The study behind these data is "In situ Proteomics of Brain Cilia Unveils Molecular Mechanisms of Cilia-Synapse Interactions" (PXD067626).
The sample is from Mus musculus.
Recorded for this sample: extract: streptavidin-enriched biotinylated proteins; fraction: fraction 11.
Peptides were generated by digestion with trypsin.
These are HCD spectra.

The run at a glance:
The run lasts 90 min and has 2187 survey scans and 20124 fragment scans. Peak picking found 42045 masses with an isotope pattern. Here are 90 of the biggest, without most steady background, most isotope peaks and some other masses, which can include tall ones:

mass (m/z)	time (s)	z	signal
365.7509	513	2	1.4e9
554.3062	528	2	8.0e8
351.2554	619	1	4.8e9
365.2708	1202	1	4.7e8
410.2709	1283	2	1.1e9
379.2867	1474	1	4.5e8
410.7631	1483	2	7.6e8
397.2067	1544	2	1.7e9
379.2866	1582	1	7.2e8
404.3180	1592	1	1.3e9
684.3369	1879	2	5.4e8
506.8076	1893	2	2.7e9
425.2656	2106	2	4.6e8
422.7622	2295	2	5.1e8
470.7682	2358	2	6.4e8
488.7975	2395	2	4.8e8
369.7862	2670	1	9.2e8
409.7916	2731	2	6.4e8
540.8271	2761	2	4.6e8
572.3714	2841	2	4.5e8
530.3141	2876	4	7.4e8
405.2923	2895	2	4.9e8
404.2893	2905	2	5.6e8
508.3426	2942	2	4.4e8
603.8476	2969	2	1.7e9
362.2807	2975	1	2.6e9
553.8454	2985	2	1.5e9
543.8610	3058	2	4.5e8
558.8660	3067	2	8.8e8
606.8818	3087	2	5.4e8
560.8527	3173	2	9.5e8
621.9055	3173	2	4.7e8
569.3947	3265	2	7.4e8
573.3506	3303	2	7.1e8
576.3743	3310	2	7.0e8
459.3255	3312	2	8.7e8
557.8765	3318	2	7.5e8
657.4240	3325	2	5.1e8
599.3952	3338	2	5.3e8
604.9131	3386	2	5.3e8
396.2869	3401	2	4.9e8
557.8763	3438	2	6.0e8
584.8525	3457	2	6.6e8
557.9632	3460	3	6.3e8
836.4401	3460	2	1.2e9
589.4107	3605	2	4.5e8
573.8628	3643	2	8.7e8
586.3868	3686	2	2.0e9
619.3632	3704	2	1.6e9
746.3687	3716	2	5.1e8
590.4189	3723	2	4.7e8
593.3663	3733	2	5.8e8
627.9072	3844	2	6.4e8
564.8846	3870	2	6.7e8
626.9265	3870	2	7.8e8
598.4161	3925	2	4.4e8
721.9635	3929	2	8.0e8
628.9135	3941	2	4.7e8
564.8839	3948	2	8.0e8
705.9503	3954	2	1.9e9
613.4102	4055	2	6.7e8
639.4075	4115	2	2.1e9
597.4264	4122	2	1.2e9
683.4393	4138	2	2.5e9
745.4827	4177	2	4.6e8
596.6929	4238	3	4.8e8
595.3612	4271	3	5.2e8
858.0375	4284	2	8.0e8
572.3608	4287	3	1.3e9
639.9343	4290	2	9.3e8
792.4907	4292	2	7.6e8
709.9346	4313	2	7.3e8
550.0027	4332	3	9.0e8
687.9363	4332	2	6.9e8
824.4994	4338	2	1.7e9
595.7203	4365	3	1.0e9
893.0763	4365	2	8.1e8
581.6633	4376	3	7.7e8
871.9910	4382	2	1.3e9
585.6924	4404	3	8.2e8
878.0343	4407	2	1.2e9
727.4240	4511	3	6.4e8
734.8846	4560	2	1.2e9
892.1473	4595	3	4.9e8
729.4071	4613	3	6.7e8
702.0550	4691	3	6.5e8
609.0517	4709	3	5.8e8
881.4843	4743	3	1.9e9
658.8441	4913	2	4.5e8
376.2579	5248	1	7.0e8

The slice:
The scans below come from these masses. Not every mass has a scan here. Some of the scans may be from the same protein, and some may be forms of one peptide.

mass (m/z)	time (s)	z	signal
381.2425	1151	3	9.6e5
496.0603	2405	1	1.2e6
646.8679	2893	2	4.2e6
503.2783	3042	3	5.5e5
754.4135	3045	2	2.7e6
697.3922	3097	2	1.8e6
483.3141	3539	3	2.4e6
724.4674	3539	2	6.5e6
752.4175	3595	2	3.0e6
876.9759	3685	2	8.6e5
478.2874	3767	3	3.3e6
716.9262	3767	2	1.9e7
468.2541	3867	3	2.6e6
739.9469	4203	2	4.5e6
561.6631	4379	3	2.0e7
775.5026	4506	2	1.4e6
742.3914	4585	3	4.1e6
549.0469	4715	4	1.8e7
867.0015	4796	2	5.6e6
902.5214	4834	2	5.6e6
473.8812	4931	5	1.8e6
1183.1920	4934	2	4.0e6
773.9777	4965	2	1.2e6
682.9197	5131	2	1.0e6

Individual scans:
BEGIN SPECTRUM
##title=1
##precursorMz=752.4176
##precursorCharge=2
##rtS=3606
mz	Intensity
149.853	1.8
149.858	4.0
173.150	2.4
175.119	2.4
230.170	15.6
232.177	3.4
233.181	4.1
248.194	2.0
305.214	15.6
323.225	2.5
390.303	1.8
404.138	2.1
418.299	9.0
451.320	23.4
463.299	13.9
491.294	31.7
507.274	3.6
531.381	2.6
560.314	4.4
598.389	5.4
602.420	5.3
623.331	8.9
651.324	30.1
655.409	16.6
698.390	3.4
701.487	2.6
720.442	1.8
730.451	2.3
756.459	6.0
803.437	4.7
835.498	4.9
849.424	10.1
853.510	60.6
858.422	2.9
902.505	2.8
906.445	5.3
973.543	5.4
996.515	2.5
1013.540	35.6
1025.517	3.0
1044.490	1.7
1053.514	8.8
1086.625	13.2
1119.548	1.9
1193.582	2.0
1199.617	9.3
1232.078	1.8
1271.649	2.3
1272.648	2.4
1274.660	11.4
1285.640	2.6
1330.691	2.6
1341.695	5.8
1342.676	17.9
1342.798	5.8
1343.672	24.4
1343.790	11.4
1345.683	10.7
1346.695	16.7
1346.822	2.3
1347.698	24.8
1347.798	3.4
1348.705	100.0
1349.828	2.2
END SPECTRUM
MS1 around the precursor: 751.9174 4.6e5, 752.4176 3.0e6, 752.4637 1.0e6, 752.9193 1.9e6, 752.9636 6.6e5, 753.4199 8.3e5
Candidate peptides:
* [TMTpro]-WC[Carbamidomethyl]PTGFK[TMTpro]	very strong
Fragment ions: 305.214 -> intact tag, 451.320 -> y1, 463.299 -> a1, 491.294 -> b1, 507.274 -> y6++, 598.389 -> y2, 623.331 -> a2, 651.324 -> b2, 655.409 -> y3, 756.459 -> y4, 835.498 -> y5-H2O, 849.424 -> b4, 853.510 -> y5, 906.445 -> b5, 996.515 -> y6-NH3, 1013.540 -> y6, 1025.517 -> a6, 1053.514 -> b6

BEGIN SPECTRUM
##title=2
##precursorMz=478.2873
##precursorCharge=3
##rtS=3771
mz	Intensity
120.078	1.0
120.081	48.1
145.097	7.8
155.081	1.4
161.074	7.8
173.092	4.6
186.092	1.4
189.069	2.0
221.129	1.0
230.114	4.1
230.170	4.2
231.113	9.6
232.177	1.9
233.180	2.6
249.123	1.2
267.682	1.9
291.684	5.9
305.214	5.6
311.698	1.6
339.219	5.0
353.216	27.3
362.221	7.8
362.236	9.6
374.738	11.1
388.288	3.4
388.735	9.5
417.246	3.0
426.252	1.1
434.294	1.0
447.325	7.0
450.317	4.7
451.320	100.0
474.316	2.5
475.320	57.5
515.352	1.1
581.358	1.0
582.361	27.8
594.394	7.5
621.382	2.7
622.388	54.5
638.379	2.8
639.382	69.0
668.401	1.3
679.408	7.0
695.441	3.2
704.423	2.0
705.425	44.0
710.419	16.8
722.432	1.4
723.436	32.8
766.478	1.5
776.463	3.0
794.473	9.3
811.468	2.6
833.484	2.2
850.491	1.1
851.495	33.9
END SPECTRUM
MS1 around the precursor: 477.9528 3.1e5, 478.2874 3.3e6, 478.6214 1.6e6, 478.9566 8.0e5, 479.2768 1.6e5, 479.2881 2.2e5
Candidate peptides:
* [TMTpro]-GLFTAGMK[TMTpro]	very strong
Fragment ions: 120.081 -> Imm-F, 145.097 -> TA-CO internal, 155.081 -> TA-H2O internal, 161.074 -> GM-CO internal, 173.092 -> TA internal, 189.069 -> GM internal, 221.129 -> FT-CO internal, 230.114 -> TAG internal, 231.113 -> FT-H2O internal, 249.123 -> FT internal, 291.684 -> y2++, 305.214 -> intact tag, 362.236 -> b1, 434.294 -> y1-NH3, 447.325 -> a2, 451.320 -> y1, 475.320 -> b2, 582.361 -> y2, 594.394 -> a3, 622.388 -> b3, 639.382 -> y3, 695.441 -> a4, 705.425 -> b4-H2O, 710.419 -> y4, 723.436 -> b4, 766.478 -> a5, 776.463 -> b5-H2O, 794.473 -> b5, 811.468 -> y5, 833.484 -> b6-H2O, 851.495 -> b6

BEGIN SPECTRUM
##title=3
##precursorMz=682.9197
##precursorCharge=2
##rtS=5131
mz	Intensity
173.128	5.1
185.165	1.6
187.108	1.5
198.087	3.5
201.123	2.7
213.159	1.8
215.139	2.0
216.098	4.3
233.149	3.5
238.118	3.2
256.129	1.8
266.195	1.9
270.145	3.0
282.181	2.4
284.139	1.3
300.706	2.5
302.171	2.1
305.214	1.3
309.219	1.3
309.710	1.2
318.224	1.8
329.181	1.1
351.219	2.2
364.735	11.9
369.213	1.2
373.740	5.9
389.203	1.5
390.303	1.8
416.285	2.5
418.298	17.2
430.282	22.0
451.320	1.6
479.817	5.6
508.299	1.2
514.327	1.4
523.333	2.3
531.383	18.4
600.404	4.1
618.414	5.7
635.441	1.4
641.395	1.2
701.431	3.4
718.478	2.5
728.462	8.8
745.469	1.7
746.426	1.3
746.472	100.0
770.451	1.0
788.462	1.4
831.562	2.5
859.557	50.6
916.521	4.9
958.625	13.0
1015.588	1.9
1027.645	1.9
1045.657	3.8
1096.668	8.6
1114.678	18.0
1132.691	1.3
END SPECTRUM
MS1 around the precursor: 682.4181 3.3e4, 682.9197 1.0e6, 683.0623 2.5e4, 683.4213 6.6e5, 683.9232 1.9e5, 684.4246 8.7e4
Candidate peptides:
* [TMTpro]-LISQIVSSIT	very strong
Fragment ions: 173.128 -> IS-CO internal, 185.165 -> IV-CO internal, 187.108 -> VS internal, 198.087 -> SQ-H2O internal, 201.123 -> IS internal, 213.159 -> IV internal, 215.139 -> y2-H2O, 216.098 -> SQ internal, 233.149 -> y2, 302.171 -> y3-H2O, 305.214 -> intact tag, 329.181 -> ISQ internal, 389.203 -> y4-H2O, 390.303 -> a1, 418.298 -> b1, 531.383 -> b2, 600.404 -> b3-H2O, 618.414 -> b3, 718.478 -> a4, 728.462 -> b4-H2O, 746.472 -> b4, 831.562 -> a5, 859.557 -> b5, 958.625 -> b6, 1027.645 -> b7-H2O, 1045.657 -> b7, 1114.678 -> b8-H2O, 1132.691 -> b8

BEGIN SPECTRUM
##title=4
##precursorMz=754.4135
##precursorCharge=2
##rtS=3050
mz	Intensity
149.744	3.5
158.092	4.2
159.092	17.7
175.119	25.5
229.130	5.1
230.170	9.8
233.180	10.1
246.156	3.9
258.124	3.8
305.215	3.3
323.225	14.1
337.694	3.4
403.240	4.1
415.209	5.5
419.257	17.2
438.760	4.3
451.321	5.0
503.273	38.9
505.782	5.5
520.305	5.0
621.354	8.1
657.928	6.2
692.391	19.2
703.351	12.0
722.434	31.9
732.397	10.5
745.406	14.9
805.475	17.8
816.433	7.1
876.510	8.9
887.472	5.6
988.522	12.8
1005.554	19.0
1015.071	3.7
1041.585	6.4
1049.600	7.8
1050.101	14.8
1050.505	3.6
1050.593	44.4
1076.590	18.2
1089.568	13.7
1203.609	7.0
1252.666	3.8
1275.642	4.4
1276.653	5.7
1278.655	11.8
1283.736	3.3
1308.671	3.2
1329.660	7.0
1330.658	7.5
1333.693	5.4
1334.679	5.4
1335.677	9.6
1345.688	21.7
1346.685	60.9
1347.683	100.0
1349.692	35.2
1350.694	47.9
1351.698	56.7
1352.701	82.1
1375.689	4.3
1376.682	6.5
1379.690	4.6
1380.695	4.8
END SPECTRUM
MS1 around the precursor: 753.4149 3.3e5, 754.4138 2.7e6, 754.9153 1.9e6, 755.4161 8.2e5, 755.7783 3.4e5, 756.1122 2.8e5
Candidate peptides:
* [TMTpro]-NTTAIAEAWAR	very strong
Fragment ions: 158.092 -> y1-NH3, 159.092 -> Imm-W, 175.119 -> y1, 229.130 -> y2-NH3, 246.156 -> y2, 305.215 -> intact tag, 415.209 -> y3-NH3, 419.257 -> b1, 503.273 -> y4, 520.305 -> b2, 621.354 -> b3, 692.391 -> b4, 703.351 -> y6, 745.406 -> precursor-H2O++, 805.475 -> b5, 816.433 -> y7, 876.510 -> b6, 887.472 -> y8, 988.522 -> y9, 1005.554 -> b7, 1076.590 -> b8, 1089.568 -> y10

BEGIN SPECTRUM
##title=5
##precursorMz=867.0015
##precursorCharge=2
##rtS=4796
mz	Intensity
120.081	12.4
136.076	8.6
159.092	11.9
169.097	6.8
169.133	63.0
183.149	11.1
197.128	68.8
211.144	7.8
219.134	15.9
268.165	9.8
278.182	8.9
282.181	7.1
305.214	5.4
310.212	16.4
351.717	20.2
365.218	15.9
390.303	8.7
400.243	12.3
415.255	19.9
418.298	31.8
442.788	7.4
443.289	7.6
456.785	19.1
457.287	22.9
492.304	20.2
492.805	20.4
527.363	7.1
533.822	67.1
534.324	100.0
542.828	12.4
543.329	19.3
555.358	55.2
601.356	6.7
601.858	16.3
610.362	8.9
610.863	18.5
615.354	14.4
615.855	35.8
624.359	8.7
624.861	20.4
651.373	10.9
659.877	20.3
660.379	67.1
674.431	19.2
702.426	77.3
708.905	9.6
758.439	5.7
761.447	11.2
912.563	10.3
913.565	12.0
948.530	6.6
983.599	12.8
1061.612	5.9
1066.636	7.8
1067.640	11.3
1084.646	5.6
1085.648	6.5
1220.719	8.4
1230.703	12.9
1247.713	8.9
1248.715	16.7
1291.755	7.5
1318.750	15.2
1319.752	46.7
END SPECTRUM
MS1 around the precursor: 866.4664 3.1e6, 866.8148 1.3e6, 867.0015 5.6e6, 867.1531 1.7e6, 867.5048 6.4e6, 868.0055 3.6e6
Candidate peptides:
* [TMTpro]-IHFPLATYAPVIS	very strong
Fragment ions: 120.081 -> Imm-F, 136.076 -> Imm-Y, 219.134 -> y2, 268.165 -> APV internal, 282.181 -> PLA internal, 305.214 -> intact tag, 310.212 -> PVI internal, 390.303 -> a1, 415.255 -> y4, 418.298 -> b1, 492.304 -> b6++, 492.805 -> b6++ 13C, 527.363 -> a2, 533.822 -> b7-H2O++, 542.828 -> b7++, 555.358 -> b2, 615.354 -> b8-H2O++, 624.359 -> b8++, 659.877 -> b9++, 674.431 -> a3, 702.426 -> b3, 912.563 -> b5, 983.599 -> b6, 1066.636 -> b7-H2O, 1084.646 -> b7, 1085.648 -> b7 13C, 1247.713 -> b8, 1318.750 -> b9

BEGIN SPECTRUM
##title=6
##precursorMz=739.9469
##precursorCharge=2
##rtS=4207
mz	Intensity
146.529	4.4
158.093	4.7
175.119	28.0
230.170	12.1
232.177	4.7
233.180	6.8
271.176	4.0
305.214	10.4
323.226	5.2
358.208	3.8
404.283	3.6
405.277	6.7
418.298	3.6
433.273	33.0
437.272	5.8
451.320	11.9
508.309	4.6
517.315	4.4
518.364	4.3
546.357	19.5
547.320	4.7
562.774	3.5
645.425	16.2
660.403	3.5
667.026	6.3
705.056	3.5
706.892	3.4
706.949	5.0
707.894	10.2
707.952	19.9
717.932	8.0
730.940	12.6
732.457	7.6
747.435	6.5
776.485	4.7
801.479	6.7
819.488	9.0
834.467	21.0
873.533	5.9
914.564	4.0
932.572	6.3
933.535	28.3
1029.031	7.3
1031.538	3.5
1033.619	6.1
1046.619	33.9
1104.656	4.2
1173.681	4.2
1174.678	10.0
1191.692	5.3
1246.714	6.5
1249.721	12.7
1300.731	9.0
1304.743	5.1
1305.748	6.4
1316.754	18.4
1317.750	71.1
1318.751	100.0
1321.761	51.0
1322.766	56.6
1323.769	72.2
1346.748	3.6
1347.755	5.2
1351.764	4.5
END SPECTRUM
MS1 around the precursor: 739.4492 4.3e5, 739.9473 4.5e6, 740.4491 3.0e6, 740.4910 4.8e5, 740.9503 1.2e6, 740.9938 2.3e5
Candidate peptides:
* [TMTpro]-QIVSSITASLR	very strong
Fragment ions: 158.093 -> y1-NH3, 175.119 -> y1, 271.176 -> y2-NH3, 305.214 -> intact tag, 358.208 -> y3-NH3, 405.277 -> a1, 433.273 -> b1, 518.364 -> a2, 546.357 -> b2, 547.320 -> y5, 645.425 -> b3, 660.403 -> y6, 730.940 -> precursor-H2O++, 732.457 -> b4, 747.435 -> y7, 801.479 -> b5-H2O, 819.488 -> b5, 834.467 -> y8, 914.564 -> b6-H2O, 932.572 -> b6, 933.535 -> y9, 1033.619 -> b7, 1046.619 -> y10, 1104.656 -> b8, 1173.681 -> b9-H2O, 1191.692 -> b9

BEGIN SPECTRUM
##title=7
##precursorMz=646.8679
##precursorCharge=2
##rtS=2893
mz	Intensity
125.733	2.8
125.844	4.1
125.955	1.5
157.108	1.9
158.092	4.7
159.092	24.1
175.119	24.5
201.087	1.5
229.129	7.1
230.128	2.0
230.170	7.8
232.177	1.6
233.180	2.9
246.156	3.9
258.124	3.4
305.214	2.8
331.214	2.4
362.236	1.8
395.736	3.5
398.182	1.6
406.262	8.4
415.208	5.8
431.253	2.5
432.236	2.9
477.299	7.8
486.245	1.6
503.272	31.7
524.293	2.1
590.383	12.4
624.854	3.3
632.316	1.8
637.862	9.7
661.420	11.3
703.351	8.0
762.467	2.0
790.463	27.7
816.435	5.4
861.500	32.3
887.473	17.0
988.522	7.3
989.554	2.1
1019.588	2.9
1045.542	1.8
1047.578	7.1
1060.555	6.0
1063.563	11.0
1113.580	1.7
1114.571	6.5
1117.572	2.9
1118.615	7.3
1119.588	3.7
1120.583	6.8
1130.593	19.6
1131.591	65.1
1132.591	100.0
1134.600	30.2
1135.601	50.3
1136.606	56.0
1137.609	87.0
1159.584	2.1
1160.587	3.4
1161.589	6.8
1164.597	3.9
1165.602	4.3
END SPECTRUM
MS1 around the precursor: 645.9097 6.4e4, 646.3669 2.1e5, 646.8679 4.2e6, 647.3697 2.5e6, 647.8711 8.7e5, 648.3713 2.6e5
Relative to scan 4, the neutral mass is about 215.09 Da lighter. The peaks in common include scan 4's y1, y2, y4, y6, y7 and y8. Shifted by that mass: that scan's b3 to 406.262 (b1 here), b4 to 477.299 (b2 here), b5 to 590.383 (b3 here), b6 to 661.420 (b4 here), b7 to 790.463 (b5 here).
Candidate peptides:
* [TMTpro]-TAIAEAWAR	very strong
Fragment ions: 157.108 -> y1-H2O, 158.092 -> y1-NH3, 159.092 -> Imm-W, 175.119 -> y1, 229.129 -> y2-NH3, 246.156 -> y2, 305.214 -> intact tag, 406.262 -> b1, 415.208 -> y3-NH3, 432.236 -> y3, 477.299 -> b2, 486.245 -> y4-NH3, 503.272 -> y4, 590.383 -> b3, 632.316 -> y5, 637.862 -> precursor-H2O++, 661.420 -> b4, 703.351 -> y6, 762.467 -> a5, 790.463 -> b5, 816.435 -> y7, 861.500 -> b6, 887.473 -> y8, 1019.588 -> a7, 1047.578 -> b7, 1118.615 -> b8

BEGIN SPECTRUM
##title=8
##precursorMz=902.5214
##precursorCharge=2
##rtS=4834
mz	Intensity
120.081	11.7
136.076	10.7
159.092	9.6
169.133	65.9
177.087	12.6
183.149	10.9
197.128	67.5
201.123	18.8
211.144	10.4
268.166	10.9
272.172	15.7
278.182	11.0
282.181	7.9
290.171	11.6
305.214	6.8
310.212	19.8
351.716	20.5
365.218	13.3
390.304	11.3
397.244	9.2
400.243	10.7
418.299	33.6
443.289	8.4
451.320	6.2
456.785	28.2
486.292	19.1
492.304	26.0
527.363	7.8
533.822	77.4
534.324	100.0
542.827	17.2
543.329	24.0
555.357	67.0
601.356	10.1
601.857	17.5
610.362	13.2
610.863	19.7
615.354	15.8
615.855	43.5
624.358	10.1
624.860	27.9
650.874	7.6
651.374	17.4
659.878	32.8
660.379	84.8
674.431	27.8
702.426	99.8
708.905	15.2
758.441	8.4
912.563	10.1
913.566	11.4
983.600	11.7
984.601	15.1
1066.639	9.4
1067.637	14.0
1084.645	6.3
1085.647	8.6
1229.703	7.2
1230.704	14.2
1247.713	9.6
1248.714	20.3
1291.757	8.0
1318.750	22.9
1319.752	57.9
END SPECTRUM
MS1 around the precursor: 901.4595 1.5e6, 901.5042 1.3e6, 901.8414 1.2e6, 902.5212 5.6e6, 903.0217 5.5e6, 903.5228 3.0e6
Against scan 5, this peptide measures about 71.04 Da heavier. The peaks in common include scan 5's b5, b6, b7, b7++, b8, b8++, b9 and b9++. Moved by the same mass: that scan's y2 to 290.171 (y3 here), y4 to 486.292 (y5 here).
Candidate peptides:
* [TMTpro]-IHFPLATYAPVISA	very strong
Fragment ions: 120.081 -> Imm-F, 136.076 -> Imm-Y, 177.087 -> y2, 268.166 -> APV internal, 282.181 -> PLA internal, 290.171 -> y3, 305.214 -> intact tag, 310.212 -> PVI internal, 390.304 -> a1, 397.244 -> PVIS internal, 418.299 -> b1, 486.292 -> y5, 527.363 -> a2, 533.822 -> b7-H2O++, 534.324 -> b7-H2O++ 13C, 542.827 -> b7++, 555.357 -> b2, 615.354 -> b8-H2O++, 624.358 -> b8++, 650.874 -> b9-H2O++, 659.878 -> b9++, 674.431 -> a3, 702.426 -> b3, 912.563 -> b5, 913.566 -> b5 13C, 983.600 -> b6, 1066.639 -> b7-H2O, 1084.645 -> b7, 1229.703 -> b8-H2O, 1247.713 -> b8, 1318.750 -> b9

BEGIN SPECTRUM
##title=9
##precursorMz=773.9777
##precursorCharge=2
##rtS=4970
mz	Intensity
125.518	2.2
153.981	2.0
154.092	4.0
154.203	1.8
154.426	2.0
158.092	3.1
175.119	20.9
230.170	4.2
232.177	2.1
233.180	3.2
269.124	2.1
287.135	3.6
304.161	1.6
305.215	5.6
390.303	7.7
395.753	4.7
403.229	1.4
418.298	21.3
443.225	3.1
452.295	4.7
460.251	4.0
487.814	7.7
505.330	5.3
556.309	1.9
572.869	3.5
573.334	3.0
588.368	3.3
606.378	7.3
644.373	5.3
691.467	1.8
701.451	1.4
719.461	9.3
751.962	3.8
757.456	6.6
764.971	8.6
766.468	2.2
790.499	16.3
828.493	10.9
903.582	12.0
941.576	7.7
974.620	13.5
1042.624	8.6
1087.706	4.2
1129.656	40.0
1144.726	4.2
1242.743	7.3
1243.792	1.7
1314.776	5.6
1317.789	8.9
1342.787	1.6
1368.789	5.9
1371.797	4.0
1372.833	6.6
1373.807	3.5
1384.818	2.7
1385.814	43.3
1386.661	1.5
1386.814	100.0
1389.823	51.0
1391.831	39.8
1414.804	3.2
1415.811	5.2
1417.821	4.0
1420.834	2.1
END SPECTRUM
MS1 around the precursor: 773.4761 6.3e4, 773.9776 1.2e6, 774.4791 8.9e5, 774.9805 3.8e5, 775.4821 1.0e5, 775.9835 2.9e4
Candidate peptides:
* [TMTpro]-LSTIALALGVER	very strong
Fragment ions: 158.092 -> y1-NH3, 175.119 -> y1, 287.135 -> y2-NH3, 304.161 -> y2, 305.215 -> intact tag, 390.303 -> a1, 403.229 -> y3, 418.298 -> b1, 443.225 -> y4-NH3, 460.251 -> y4, 505.330 -> b2, 556.309 -> y5-NH3, 573.334 -> y5, 588.368 -> b3-H2O, 606.378 -> b3, 644.373 -> y6, 691.467 -> a4, 701.451 -> b4-H2O, 719.461 -> b4, 757.456 -> y7, 764.971 -> precursor-H2O++, 790.499 -> b5, 828.493 -> y8, 903.582 -> b6, 941.576 -> y9, 974.620 -> b7, 1042.624 -> y10, 1087.706 -> b8, 1129.656 -> y11, 1144.726 -> b9, 1243.792 -> b10, 1372.833 -> b11

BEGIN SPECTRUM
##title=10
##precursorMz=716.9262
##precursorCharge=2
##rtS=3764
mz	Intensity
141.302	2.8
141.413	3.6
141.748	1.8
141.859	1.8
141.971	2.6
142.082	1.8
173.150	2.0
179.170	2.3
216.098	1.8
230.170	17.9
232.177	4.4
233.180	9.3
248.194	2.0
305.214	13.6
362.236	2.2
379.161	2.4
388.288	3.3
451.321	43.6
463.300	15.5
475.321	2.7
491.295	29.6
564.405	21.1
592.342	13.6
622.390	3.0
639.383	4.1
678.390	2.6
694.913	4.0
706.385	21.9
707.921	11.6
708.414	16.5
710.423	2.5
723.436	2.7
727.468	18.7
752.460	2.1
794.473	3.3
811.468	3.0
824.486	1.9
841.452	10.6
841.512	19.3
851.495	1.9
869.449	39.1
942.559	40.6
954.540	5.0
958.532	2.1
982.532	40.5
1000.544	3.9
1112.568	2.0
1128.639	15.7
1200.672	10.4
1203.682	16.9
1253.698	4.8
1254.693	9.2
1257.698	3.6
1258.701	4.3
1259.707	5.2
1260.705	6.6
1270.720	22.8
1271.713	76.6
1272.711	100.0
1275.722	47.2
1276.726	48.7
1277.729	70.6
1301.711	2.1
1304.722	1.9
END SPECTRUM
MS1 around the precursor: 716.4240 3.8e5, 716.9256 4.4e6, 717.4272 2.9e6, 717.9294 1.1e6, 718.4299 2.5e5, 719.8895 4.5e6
The same neutral mass as scan 2, in a different charge state and at about the same time. The peaks in common include scan 2's b3, b4, b5, b6, y1, y3, y4 and y5.
Candidate peptides:
* [TMTpro]-GLFTAGMK[TMTpro]	very strong
Fragment ions: 305.214 -> intact tag, 362.236 -> b1, 451.321 -> y1, 475.321 -> b2, 622.390 -> b3, 639.383 -> y3, 707.921 -> precursor-H2O++, 708.414 -> precursor-NH3++, 710.423 -> y4, 723.436 -> b4, 794.473 -> b5, 811.468 -> y5, 851.495 -> b6, 954.540 -> a7, 958.532 -> y6, 982.532 -> b7

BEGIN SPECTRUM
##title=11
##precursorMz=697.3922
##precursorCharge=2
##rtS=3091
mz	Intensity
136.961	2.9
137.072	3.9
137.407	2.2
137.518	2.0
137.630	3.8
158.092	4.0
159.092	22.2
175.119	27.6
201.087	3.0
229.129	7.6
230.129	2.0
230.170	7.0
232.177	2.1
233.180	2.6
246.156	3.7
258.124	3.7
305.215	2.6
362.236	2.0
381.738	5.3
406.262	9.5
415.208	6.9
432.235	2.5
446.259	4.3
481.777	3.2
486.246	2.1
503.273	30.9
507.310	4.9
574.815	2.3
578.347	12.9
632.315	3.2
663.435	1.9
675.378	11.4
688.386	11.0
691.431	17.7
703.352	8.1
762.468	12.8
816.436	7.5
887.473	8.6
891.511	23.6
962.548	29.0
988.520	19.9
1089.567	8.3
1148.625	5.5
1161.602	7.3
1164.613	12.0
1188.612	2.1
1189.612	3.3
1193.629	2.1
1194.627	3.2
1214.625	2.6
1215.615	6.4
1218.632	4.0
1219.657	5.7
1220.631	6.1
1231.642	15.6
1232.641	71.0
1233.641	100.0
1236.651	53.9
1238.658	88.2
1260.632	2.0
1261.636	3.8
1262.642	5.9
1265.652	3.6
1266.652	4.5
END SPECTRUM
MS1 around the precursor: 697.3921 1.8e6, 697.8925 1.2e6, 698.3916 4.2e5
Compared with scan 7, the neutral mass is about 101.05 Da heavier. Recurring here: that scan's y1, y2, y3, y4, y5, y6, y7 and y8. Shifted by that mass: scan 7's b2 to 578.347 (b3 here), b3 to 691.431 (b4 here), b4 to 762.468 (b5 here), b5 to 891.511 (b6 here), b6 to 962.548 (b7 here).
Candidate peptides:
* [TMTpro]-TTAIAEAWAR	very strong
Fragment ions: 158.092 -> y1-NH3, 159.092 -> Imm-W, 175.119 -> y1, 229.129 -> y2-NH3, 246.156 -> y2, 305.215 -> intact tag, 406.262 -> b1, 415.208 -> y3-NH3, 432.235 -> y3, 486.246 -> y4-NH3, 503.273 -> y4, 507.310 -> b2, 578.347 -> b3, 632.315 -> y5, 663.435 -> a4, 688.386 -> precursor-H2O++, 691.431 -> b4, 703.352 -> y6, 762.468 -> b5, 816.436 -> y7, 887.473 -> y8, 891.511 -> b6, 962.548 -> b7, 988.520 -> y9, 1148.625 -> b8, 1219.657 -> b9

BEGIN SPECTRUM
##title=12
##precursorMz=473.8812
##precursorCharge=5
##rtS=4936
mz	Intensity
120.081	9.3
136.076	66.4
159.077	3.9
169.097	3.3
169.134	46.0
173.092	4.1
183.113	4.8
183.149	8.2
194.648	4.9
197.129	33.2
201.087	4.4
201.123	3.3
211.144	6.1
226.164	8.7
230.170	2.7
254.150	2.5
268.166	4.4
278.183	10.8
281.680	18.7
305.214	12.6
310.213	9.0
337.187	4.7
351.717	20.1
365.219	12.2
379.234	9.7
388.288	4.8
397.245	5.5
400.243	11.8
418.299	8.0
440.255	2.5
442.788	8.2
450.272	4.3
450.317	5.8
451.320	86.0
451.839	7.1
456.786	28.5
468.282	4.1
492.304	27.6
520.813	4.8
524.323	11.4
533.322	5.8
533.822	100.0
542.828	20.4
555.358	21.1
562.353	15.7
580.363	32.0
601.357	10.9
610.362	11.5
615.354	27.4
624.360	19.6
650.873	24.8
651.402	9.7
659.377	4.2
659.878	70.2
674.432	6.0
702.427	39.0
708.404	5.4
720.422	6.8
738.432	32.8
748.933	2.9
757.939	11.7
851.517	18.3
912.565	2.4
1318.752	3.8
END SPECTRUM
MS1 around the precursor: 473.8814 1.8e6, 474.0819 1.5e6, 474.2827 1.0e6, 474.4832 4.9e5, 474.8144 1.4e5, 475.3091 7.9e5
Compared with scan 8, this peptide measures about 561.34 Da heavier. The peaks in common include scan 8's b1, b2, b3, b5, b7++, b8++, b9 and b9++. Moved by the same mass: that scan's y2 to 738.432 (y4 here), y3 to 851.517 (y5 here).
Candidate peptides:
* [TMTpro]-IHFPLATYAPVISAEK[TMTpro]	very strong
Fragment ions: 120.081 -> Imm-F, 136.076 -> Imm-Y, 159.077 -> SA internal, 169.097 -> AP internal, 169.134 -> PV-CO internal, 173.092 -> AT internal, 183.113 -> IS-H2O internal, 183.149 -> PL-CO internal, 197.129 -> PV internal, 201.087 -> AE internal, 201.123 -> IS internal, 211.144 -> PL internal, 226.164 -> y1++, 268.166 -> APV internal, 278.183 -> b2++, 281.680 -> y2-H2O++, 305.214 -> intact tag, 310.213 -> PVI internal, 351.717 -> b3++, 397.245 -> PVIS internal, 400.243 -> b4++, 418.299 -> b1, 451.320 -> y1, 456.786 -> b5++, 468.282 -> PVISA internal, 492.304 -> b6++, 524.323 -> y7++, 533.822 -> b7-H2O++, 542.828 -> b7++, 555.358 -> b2, 562.353 -> y2-H2O, 580.363 -> y2, 615.354 -> b8-H2O++, 624.360 -> b8++, 650.873 -> b9-H2O++, 651.402 -> y3, 659.878 -> b9++, 674.432 -> a3, 702.427 -> b3, 708.404 -> b10++, 720.422 -> y4-H2O, 738.432 -> y4, 748.933 -> b11-H2O++, 757.939 -> b11++, 851.517 -> y5, 912.565 -> b5, 1318.752 -> b9

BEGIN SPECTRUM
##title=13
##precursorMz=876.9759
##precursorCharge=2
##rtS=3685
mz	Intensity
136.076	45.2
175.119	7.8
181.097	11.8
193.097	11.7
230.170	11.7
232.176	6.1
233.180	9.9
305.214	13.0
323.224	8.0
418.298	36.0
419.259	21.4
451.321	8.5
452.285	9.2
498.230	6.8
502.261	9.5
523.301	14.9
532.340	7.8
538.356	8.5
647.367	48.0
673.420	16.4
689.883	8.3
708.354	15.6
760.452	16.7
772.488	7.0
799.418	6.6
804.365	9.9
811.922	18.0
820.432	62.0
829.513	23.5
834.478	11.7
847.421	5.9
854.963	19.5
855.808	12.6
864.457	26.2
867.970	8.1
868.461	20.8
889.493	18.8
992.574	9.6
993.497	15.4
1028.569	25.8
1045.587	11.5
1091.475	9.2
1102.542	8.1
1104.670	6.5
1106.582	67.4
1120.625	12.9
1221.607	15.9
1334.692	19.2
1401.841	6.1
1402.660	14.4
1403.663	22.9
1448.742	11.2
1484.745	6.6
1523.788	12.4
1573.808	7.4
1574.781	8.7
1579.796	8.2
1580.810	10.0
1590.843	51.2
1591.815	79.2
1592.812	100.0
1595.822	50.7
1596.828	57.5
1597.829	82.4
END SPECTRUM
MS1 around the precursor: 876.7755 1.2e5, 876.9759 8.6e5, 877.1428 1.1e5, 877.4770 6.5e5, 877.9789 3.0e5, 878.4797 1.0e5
Candidate peptides:
* [TMTpro]-NLDIERPTYTNL	very strong
Fragment ions: 136.076 -> Imm-Y, 305.214 -> intact tag, 419.259 -> b1, 523.301 -> b6++, 532.340 -> b2, 647.367 -> b3, 708.354 -> y6, 760.452 -> b4, 847.421 -> y7-NH3, 864.457 -> y7, 867.970 -> precursor-H2O++, 868.461 -> precursor-NH3++, 889.493 -> b5, 993.497 -> y8, 1028.569 -> b6-NH3, 1045.587 -> b6, 1106.582 -> y9, 1221.607 -> y10, 1334.692 -> y11

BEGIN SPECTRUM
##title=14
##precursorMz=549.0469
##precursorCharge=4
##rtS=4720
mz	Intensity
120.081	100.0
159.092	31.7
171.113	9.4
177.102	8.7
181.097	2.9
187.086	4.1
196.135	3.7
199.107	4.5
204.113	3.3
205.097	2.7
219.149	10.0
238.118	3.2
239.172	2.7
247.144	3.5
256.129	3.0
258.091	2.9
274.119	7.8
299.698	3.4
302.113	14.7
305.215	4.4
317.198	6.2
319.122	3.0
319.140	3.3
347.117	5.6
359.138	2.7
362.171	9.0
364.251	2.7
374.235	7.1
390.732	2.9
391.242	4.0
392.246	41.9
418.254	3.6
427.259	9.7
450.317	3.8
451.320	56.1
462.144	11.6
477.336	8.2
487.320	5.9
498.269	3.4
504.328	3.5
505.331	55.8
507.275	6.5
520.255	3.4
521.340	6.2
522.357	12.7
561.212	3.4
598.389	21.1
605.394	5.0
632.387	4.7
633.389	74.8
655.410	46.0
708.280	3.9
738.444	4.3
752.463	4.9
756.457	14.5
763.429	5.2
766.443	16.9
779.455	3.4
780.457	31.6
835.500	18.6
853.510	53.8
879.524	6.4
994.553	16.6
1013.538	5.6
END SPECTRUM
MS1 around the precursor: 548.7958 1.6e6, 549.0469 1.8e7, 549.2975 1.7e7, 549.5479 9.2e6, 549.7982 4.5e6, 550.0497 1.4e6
Relative to scan 1, this peptide measures about 689.34 Da heavier. Recurring here: that scan's y1, y2, y3, y4, y5, y6 and y6++.
Candidate peptides:
* [TMTpro]-SIQFVDWC[Carbamidomethyl]PTGFK[TMTpro]	very strong
Fragment ions: 120.081 -> Imm-F, 159.092 -> Imm-W, 171.113 -> PT-CO internal, 177.102 -> GF-CO internal, 181.097 -> PT-H2O internal, 199.107 -> PT internal, 205.097 -> GF internal, 219.149 -> FV-CO internal, 238.118 -> PTG-H2O internal, 247.144 -> FV internal, 256.129 -> PTG internal, 258.091 -> C[Carbamidomethyl]P internal, 274.119 -> DW-CO internal, 299.698 -> y2++, 302.113 -> DW internal, 305.215 -> intact tag, 319.122 -> WC[Carbamidomethyl]-CO internal, 347.117 -> WC[Carbamidomethyl] internal, 359.138 -> C[Carbamidomethyl]PT internal, 362.171 -> FVD internal, 364.251 -> a1, 392.246 -> b1, 418.254 -> y5-H2O++, 427.259 -> y5++, 451.320 -> y1, 462.144 -> DWC[Carbamidomethyl] internal, 477.336 -> a2, 487.320 -> b2-H2O, 498.269 -> y6-H2O++, 505.331 -> b2, 507.275 -> y6++, 561.212 -> VDWC[Carbamidomethyl] internal, 598.389 -> y2, 605.394 -> a3, 633.389 -> b3, 655.410 -> y3, 738.444 -> y4-H2O, 752.463 -> a4, 756.457 -> y4, 763.429 -> b4-NH3, 780.457 -> b4, 835.500 -> y5-H2O, 853.510 -> y5, 879.524 -> b5, 994.553 -> b6, 1013.538 -> y6

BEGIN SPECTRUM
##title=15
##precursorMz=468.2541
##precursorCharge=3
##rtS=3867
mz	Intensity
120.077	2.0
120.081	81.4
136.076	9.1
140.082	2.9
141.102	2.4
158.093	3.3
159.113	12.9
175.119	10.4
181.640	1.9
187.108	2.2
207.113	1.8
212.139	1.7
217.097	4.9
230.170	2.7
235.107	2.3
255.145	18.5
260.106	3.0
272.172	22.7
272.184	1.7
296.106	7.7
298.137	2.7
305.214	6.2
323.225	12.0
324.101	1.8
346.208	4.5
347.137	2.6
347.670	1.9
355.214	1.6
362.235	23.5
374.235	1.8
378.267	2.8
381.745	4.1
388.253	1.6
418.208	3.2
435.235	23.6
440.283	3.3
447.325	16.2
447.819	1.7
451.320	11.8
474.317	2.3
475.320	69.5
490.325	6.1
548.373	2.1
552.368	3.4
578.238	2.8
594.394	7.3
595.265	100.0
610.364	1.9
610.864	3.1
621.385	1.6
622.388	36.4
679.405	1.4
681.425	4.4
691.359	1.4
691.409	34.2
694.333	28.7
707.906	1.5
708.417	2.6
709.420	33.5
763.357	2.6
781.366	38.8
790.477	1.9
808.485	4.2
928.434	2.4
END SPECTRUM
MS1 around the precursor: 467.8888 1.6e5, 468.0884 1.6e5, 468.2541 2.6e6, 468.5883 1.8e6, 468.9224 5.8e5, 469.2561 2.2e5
Candidate peptides:
* [TMTpro]-GLFSVC[Carbamidomethyl]YPR	very strong
Fragment ions: 120.081 -> Imm-F, 136.076 -> Imm-Y, 158.093 -> y1-NH3, 159.113 -> SV-CO internal, 175.119 -> y1, 187.108 -> SV internal, 207.113 -> FS-CO internal, 217.097 -> FS-H2O internal, 235.107 -> FS internal, 255.145 -> y2-NH3, 260.106 -> VC[Carbamidomethyl] internal, 272.172 -> y2, 296.106 -> C[Carbamidomethyl]Y-CO internal, 298.137 -> y4++, 305.214 -> intact tag, 324.101 -> C[Carbamidomethyl]Y internal, 347.137 -> SVC[Carbamidomethyl] internal, 347.670 -> y5++, 362.235 -> b1, 418.208 -> y3-NH3, 435.235 -> y3, 447.325 -> a2, 475.320 -> b2, 578.238 -> y4-NH3, 594.394 -> a3, 595.265 -> y4, 622.388 -> b3, 681.425 -> a4, 691.409 -> b4-H2O, 694.333 -> y5, 709.420 -> b4, 763.357 -> y6-H2O, 781.366 -> y6, 790.477 -> b5-H2O, 808.485 -> b5, 928.434 -> y7

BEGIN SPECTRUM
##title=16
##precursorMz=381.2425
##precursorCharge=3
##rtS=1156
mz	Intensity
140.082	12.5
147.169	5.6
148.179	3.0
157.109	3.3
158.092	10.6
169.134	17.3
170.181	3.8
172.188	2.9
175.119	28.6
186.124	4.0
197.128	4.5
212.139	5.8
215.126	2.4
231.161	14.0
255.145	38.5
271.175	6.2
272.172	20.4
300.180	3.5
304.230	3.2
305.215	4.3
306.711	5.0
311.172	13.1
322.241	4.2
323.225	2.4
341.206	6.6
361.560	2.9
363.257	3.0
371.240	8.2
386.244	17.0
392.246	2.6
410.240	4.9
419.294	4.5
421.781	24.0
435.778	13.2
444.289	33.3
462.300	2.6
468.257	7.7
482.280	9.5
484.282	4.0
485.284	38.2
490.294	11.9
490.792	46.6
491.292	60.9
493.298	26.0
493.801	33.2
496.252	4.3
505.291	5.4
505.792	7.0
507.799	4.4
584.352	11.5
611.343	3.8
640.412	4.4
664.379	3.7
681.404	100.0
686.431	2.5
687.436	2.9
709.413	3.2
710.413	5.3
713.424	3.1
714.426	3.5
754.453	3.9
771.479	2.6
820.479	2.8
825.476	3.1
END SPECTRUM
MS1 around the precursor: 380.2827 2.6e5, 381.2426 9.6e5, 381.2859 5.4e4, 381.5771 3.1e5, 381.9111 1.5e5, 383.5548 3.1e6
Candidate peptides:
* [TMTpro]-RPVNVPR	very strong
Fragment ions: 157.109 -> y1-H2O, 158.092 -> y1-NH3, 169.134 -> PV-CO internal, 175.119 -> y1, 186.124 -> y3++, 197.128 -> PV internal, 231.161 -> b1++, 255.145 -> y2-NH3, 271.175 -> b2-NH3++, 272.172 -> y2, 305.215 -> intact tag, 311.172 -> PVN internal, 341.206 -> y6++, 371.240 -> y3, 386.244 -> b4++, 410.240 -> PVNV internal, 435.778 -> b5++, 468.257 -> y4-NH3, 485.284 -> y4, 584.352 -> y5, 640.412 -> b3-NH3, 664.379 -> y6-NH3, 681.404 -> y6, 754.453 -> b4-NH3, 771.479 -> b4

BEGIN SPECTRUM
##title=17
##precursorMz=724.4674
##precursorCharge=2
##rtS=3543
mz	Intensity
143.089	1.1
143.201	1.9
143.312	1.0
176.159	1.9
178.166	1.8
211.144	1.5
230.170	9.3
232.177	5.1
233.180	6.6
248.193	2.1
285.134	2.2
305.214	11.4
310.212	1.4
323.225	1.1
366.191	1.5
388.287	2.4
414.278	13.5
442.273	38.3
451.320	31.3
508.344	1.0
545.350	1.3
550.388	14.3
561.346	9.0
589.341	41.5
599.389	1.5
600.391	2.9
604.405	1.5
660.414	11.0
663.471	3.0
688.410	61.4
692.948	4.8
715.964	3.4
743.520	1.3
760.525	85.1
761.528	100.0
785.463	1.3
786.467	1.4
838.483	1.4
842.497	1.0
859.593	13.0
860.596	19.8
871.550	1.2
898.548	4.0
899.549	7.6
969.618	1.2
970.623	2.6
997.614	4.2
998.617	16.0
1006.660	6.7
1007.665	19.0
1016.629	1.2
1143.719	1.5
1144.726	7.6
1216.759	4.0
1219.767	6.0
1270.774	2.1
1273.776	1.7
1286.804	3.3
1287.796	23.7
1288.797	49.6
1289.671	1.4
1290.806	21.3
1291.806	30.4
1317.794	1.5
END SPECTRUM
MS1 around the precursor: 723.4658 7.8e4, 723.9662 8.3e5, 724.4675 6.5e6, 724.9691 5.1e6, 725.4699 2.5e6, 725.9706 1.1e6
Candidate peptides:
* [TMTpro]-HFVPLVK[TMTpro]	very strong
Fragment ions: 211.144 -> PL internal, 305.214 -> intact tag, 310.212 -> VPL internal, 414.278 -> a1, 442.273 -> b1, 451.320 -> y1, 550.388 -> y2, 561.346 -> a2, 589.341 -> b2, 660.414 -> a3, 663.471 -> y3, 688.410 -> b3, 760.525 -> y4, 785.463 -> b4, 859.593 -> y5, 898.548 -> b5, 969.618 -> a6, 997.614 -> b6, 1006.660 -> y6

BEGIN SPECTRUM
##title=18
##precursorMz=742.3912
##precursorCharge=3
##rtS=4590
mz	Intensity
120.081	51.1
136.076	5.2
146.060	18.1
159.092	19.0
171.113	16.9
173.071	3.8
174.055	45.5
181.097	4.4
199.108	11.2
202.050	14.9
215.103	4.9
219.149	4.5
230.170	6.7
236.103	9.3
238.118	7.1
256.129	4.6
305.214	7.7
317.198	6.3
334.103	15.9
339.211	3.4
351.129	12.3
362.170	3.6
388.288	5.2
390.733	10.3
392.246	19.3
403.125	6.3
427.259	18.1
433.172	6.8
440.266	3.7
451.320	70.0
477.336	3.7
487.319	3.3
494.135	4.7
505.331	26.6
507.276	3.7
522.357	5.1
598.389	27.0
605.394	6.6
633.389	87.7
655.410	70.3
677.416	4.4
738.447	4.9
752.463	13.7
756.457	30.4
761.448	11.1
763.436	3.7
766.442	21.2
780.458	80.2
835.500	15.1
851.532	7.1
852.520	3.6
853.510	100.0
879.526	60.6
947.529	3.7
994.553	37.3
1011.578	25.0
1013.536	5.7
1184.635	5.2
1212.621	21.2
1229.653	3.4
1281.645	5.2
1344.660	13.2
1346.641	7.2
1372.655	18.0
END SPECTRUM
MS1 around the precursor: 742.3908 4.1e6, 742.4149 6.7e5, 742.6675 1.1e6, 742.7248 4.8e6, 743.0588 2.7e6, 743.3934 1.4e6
Relative to scan 14, this peptide measures about 31.99 Da heavier. Shared peaks include scan 14's y1, y2, y3, y4, y5, y5++, y6 and y6++.
Candidate peptides:
* [TMTpro]-SIQFVDW[Dioxidation]C[Carbamidomethyl]PTGFK[TMTpro]	strong
Fragment ions: 120.081 -> Imm-F, 159.092 -> Imm-W, 171.113 -> PT-CO internal, 181.097 -> PT-H2O internal, 199.108 -> PT internal, 215.103 -> VD internal, 238.118 -> PTG-H2O internal, 256.129 -> PTG internal, 305.214 -> intact tag, 334.103 -> DW[Dioxidation] internal, 362.170 -> FVD internal, 392.246 -> b1, 427.259 -> y5++, 433.172 -> VDW[Dioxidation] internal, 451.320 -> y1, 477.336 -> a2, 487.319 -> b2-H2O, 494.135 -> DW[Dioxidation]C[Carbamidomethyl] internal, 505.331 -> b2, 507.276 -> y6++, 598.389 -> y2, 605.394 -> a3, 633.389 -> b3, 655.410 -> y3, 738.447 -> y4-H2O, 752.463 -> a4, 756.457 -> y4, 763.436 -> b4-NH3, 780.458 -> b4, 835.500 -> y5-H2O, 851.532 -> a5, 853.510 -> y5, 879.526 -> b5, 994.553 -> b6, 1013.536 -> y6, 1184.635 -> a7, 1212.621 -> b7, 1344.660 -> a8, 1346.641 -> y8, 1372.655 -> b8

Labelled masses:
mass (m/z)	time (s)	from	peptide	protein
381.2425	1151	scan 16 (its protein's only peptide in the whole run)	[TMTpro]-RPVNVPR	Frrs1l (rests on one peptide)
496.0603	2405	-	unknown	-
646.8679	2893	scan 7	[TMTpro]-TAIAEAWAR	Tuba1b (or a close relative)
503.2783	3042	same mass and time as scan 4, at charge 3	[TMTpro]-NTTAIAEAWAR	Tuba1b (or a close relative)
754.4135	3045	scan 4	[TMTpro]-NTTAIAEAWAR	Tuba1b (or a close relative)
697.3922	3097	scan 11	[TMTpro]-TTAIAEAWAR	Tuba1b (or a close relative)
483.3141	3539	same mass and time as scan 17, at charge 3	[TMTpro]-HFVPLVK[TMTpro]	Ppp2r1a (or a close relative)
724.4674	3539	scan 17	[TMTpro]-HFVPLVK[TMTpro]	Ppp2r1a (or a close relative)
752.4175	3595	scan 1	[TMTpro]-WC[Carbamidomethyl]PTGFK[TMTpro]	Tuba1b (or a close relative)
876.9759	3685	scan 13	[TMTpro]-NLDIERPTYTNL	Tuba1b (or a close relative)
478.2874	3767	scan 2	[TMTpro]-GLFTAGMK[TMTpro]	Tamm41
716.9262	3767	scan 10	[TMTpro]-GLFTAGMK[TMTpro]	Tamm41
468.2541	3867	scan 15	[TMTpro]-GLFSVC[Carbamidomethyl]YPR	Ppp2r1a (or a close relative)
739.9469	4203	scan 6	[TMTpro]-QIVSSITASLR	Tuba1b (or a close relative)
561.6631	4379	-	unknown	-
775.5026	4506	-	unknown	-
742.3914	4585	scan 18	[TMTpro]-SIQFVDW[Dioxidation]C[Carbamidomethyl]PTGFK[TMTpro]	Tuba1b (or a close relative)
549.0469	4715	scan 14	[TMTpro]-SIQFVDWC[Carbamidomethyl]PTGFK[TMTpro]	Tuba1b (or a close relative)
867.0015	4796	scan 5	[TMTpro]-IHFPLATYAPVIS	Tuba1b (or a close relative)
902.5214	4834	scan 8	[TMTpro]-IHFPLATYAPVISA	Tuba1b (or a close relative)
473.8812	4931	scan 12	[TMTpro]-IHFPLATYAPVISAEK[TMTpro]	Tuba1b (or a close relative)
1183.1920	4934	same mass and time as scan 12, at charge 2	[TMTpro]-IHFPLATYAPVISAEK[TMTpro]	Tuba1b (or a close relative)
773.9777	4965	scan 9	[TMTpro]-LSTIALALGVER	Ppp2r1a (or a close relative)
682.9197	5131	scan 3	[TMTpro]-LISQIVSSIT	Tuba1b (or a close relative)

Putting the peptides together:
- Scans 1, 3, 4, 5, 6, 7, 8, 11, 12, 13, 14 and 18: 11 peptides of Tubulin alpha-1B chain (Tuba1b, P05213). These scans cover residues 216-227, 230-243, 265-280, 340-352 and 380-390 of its 451 residues. Each could also come from a close relative.
- Scans 9, 15 and 17: 3 peptides of Serine/threonine-protein phosphatase 2A 65 kDa regulatory subunit A alpha isoform (Ppp2r1a, Q76MZ3). These scans cover residues 35-46, 127-133 and 149-157 of its 589 residues. Each could also come from a close relative.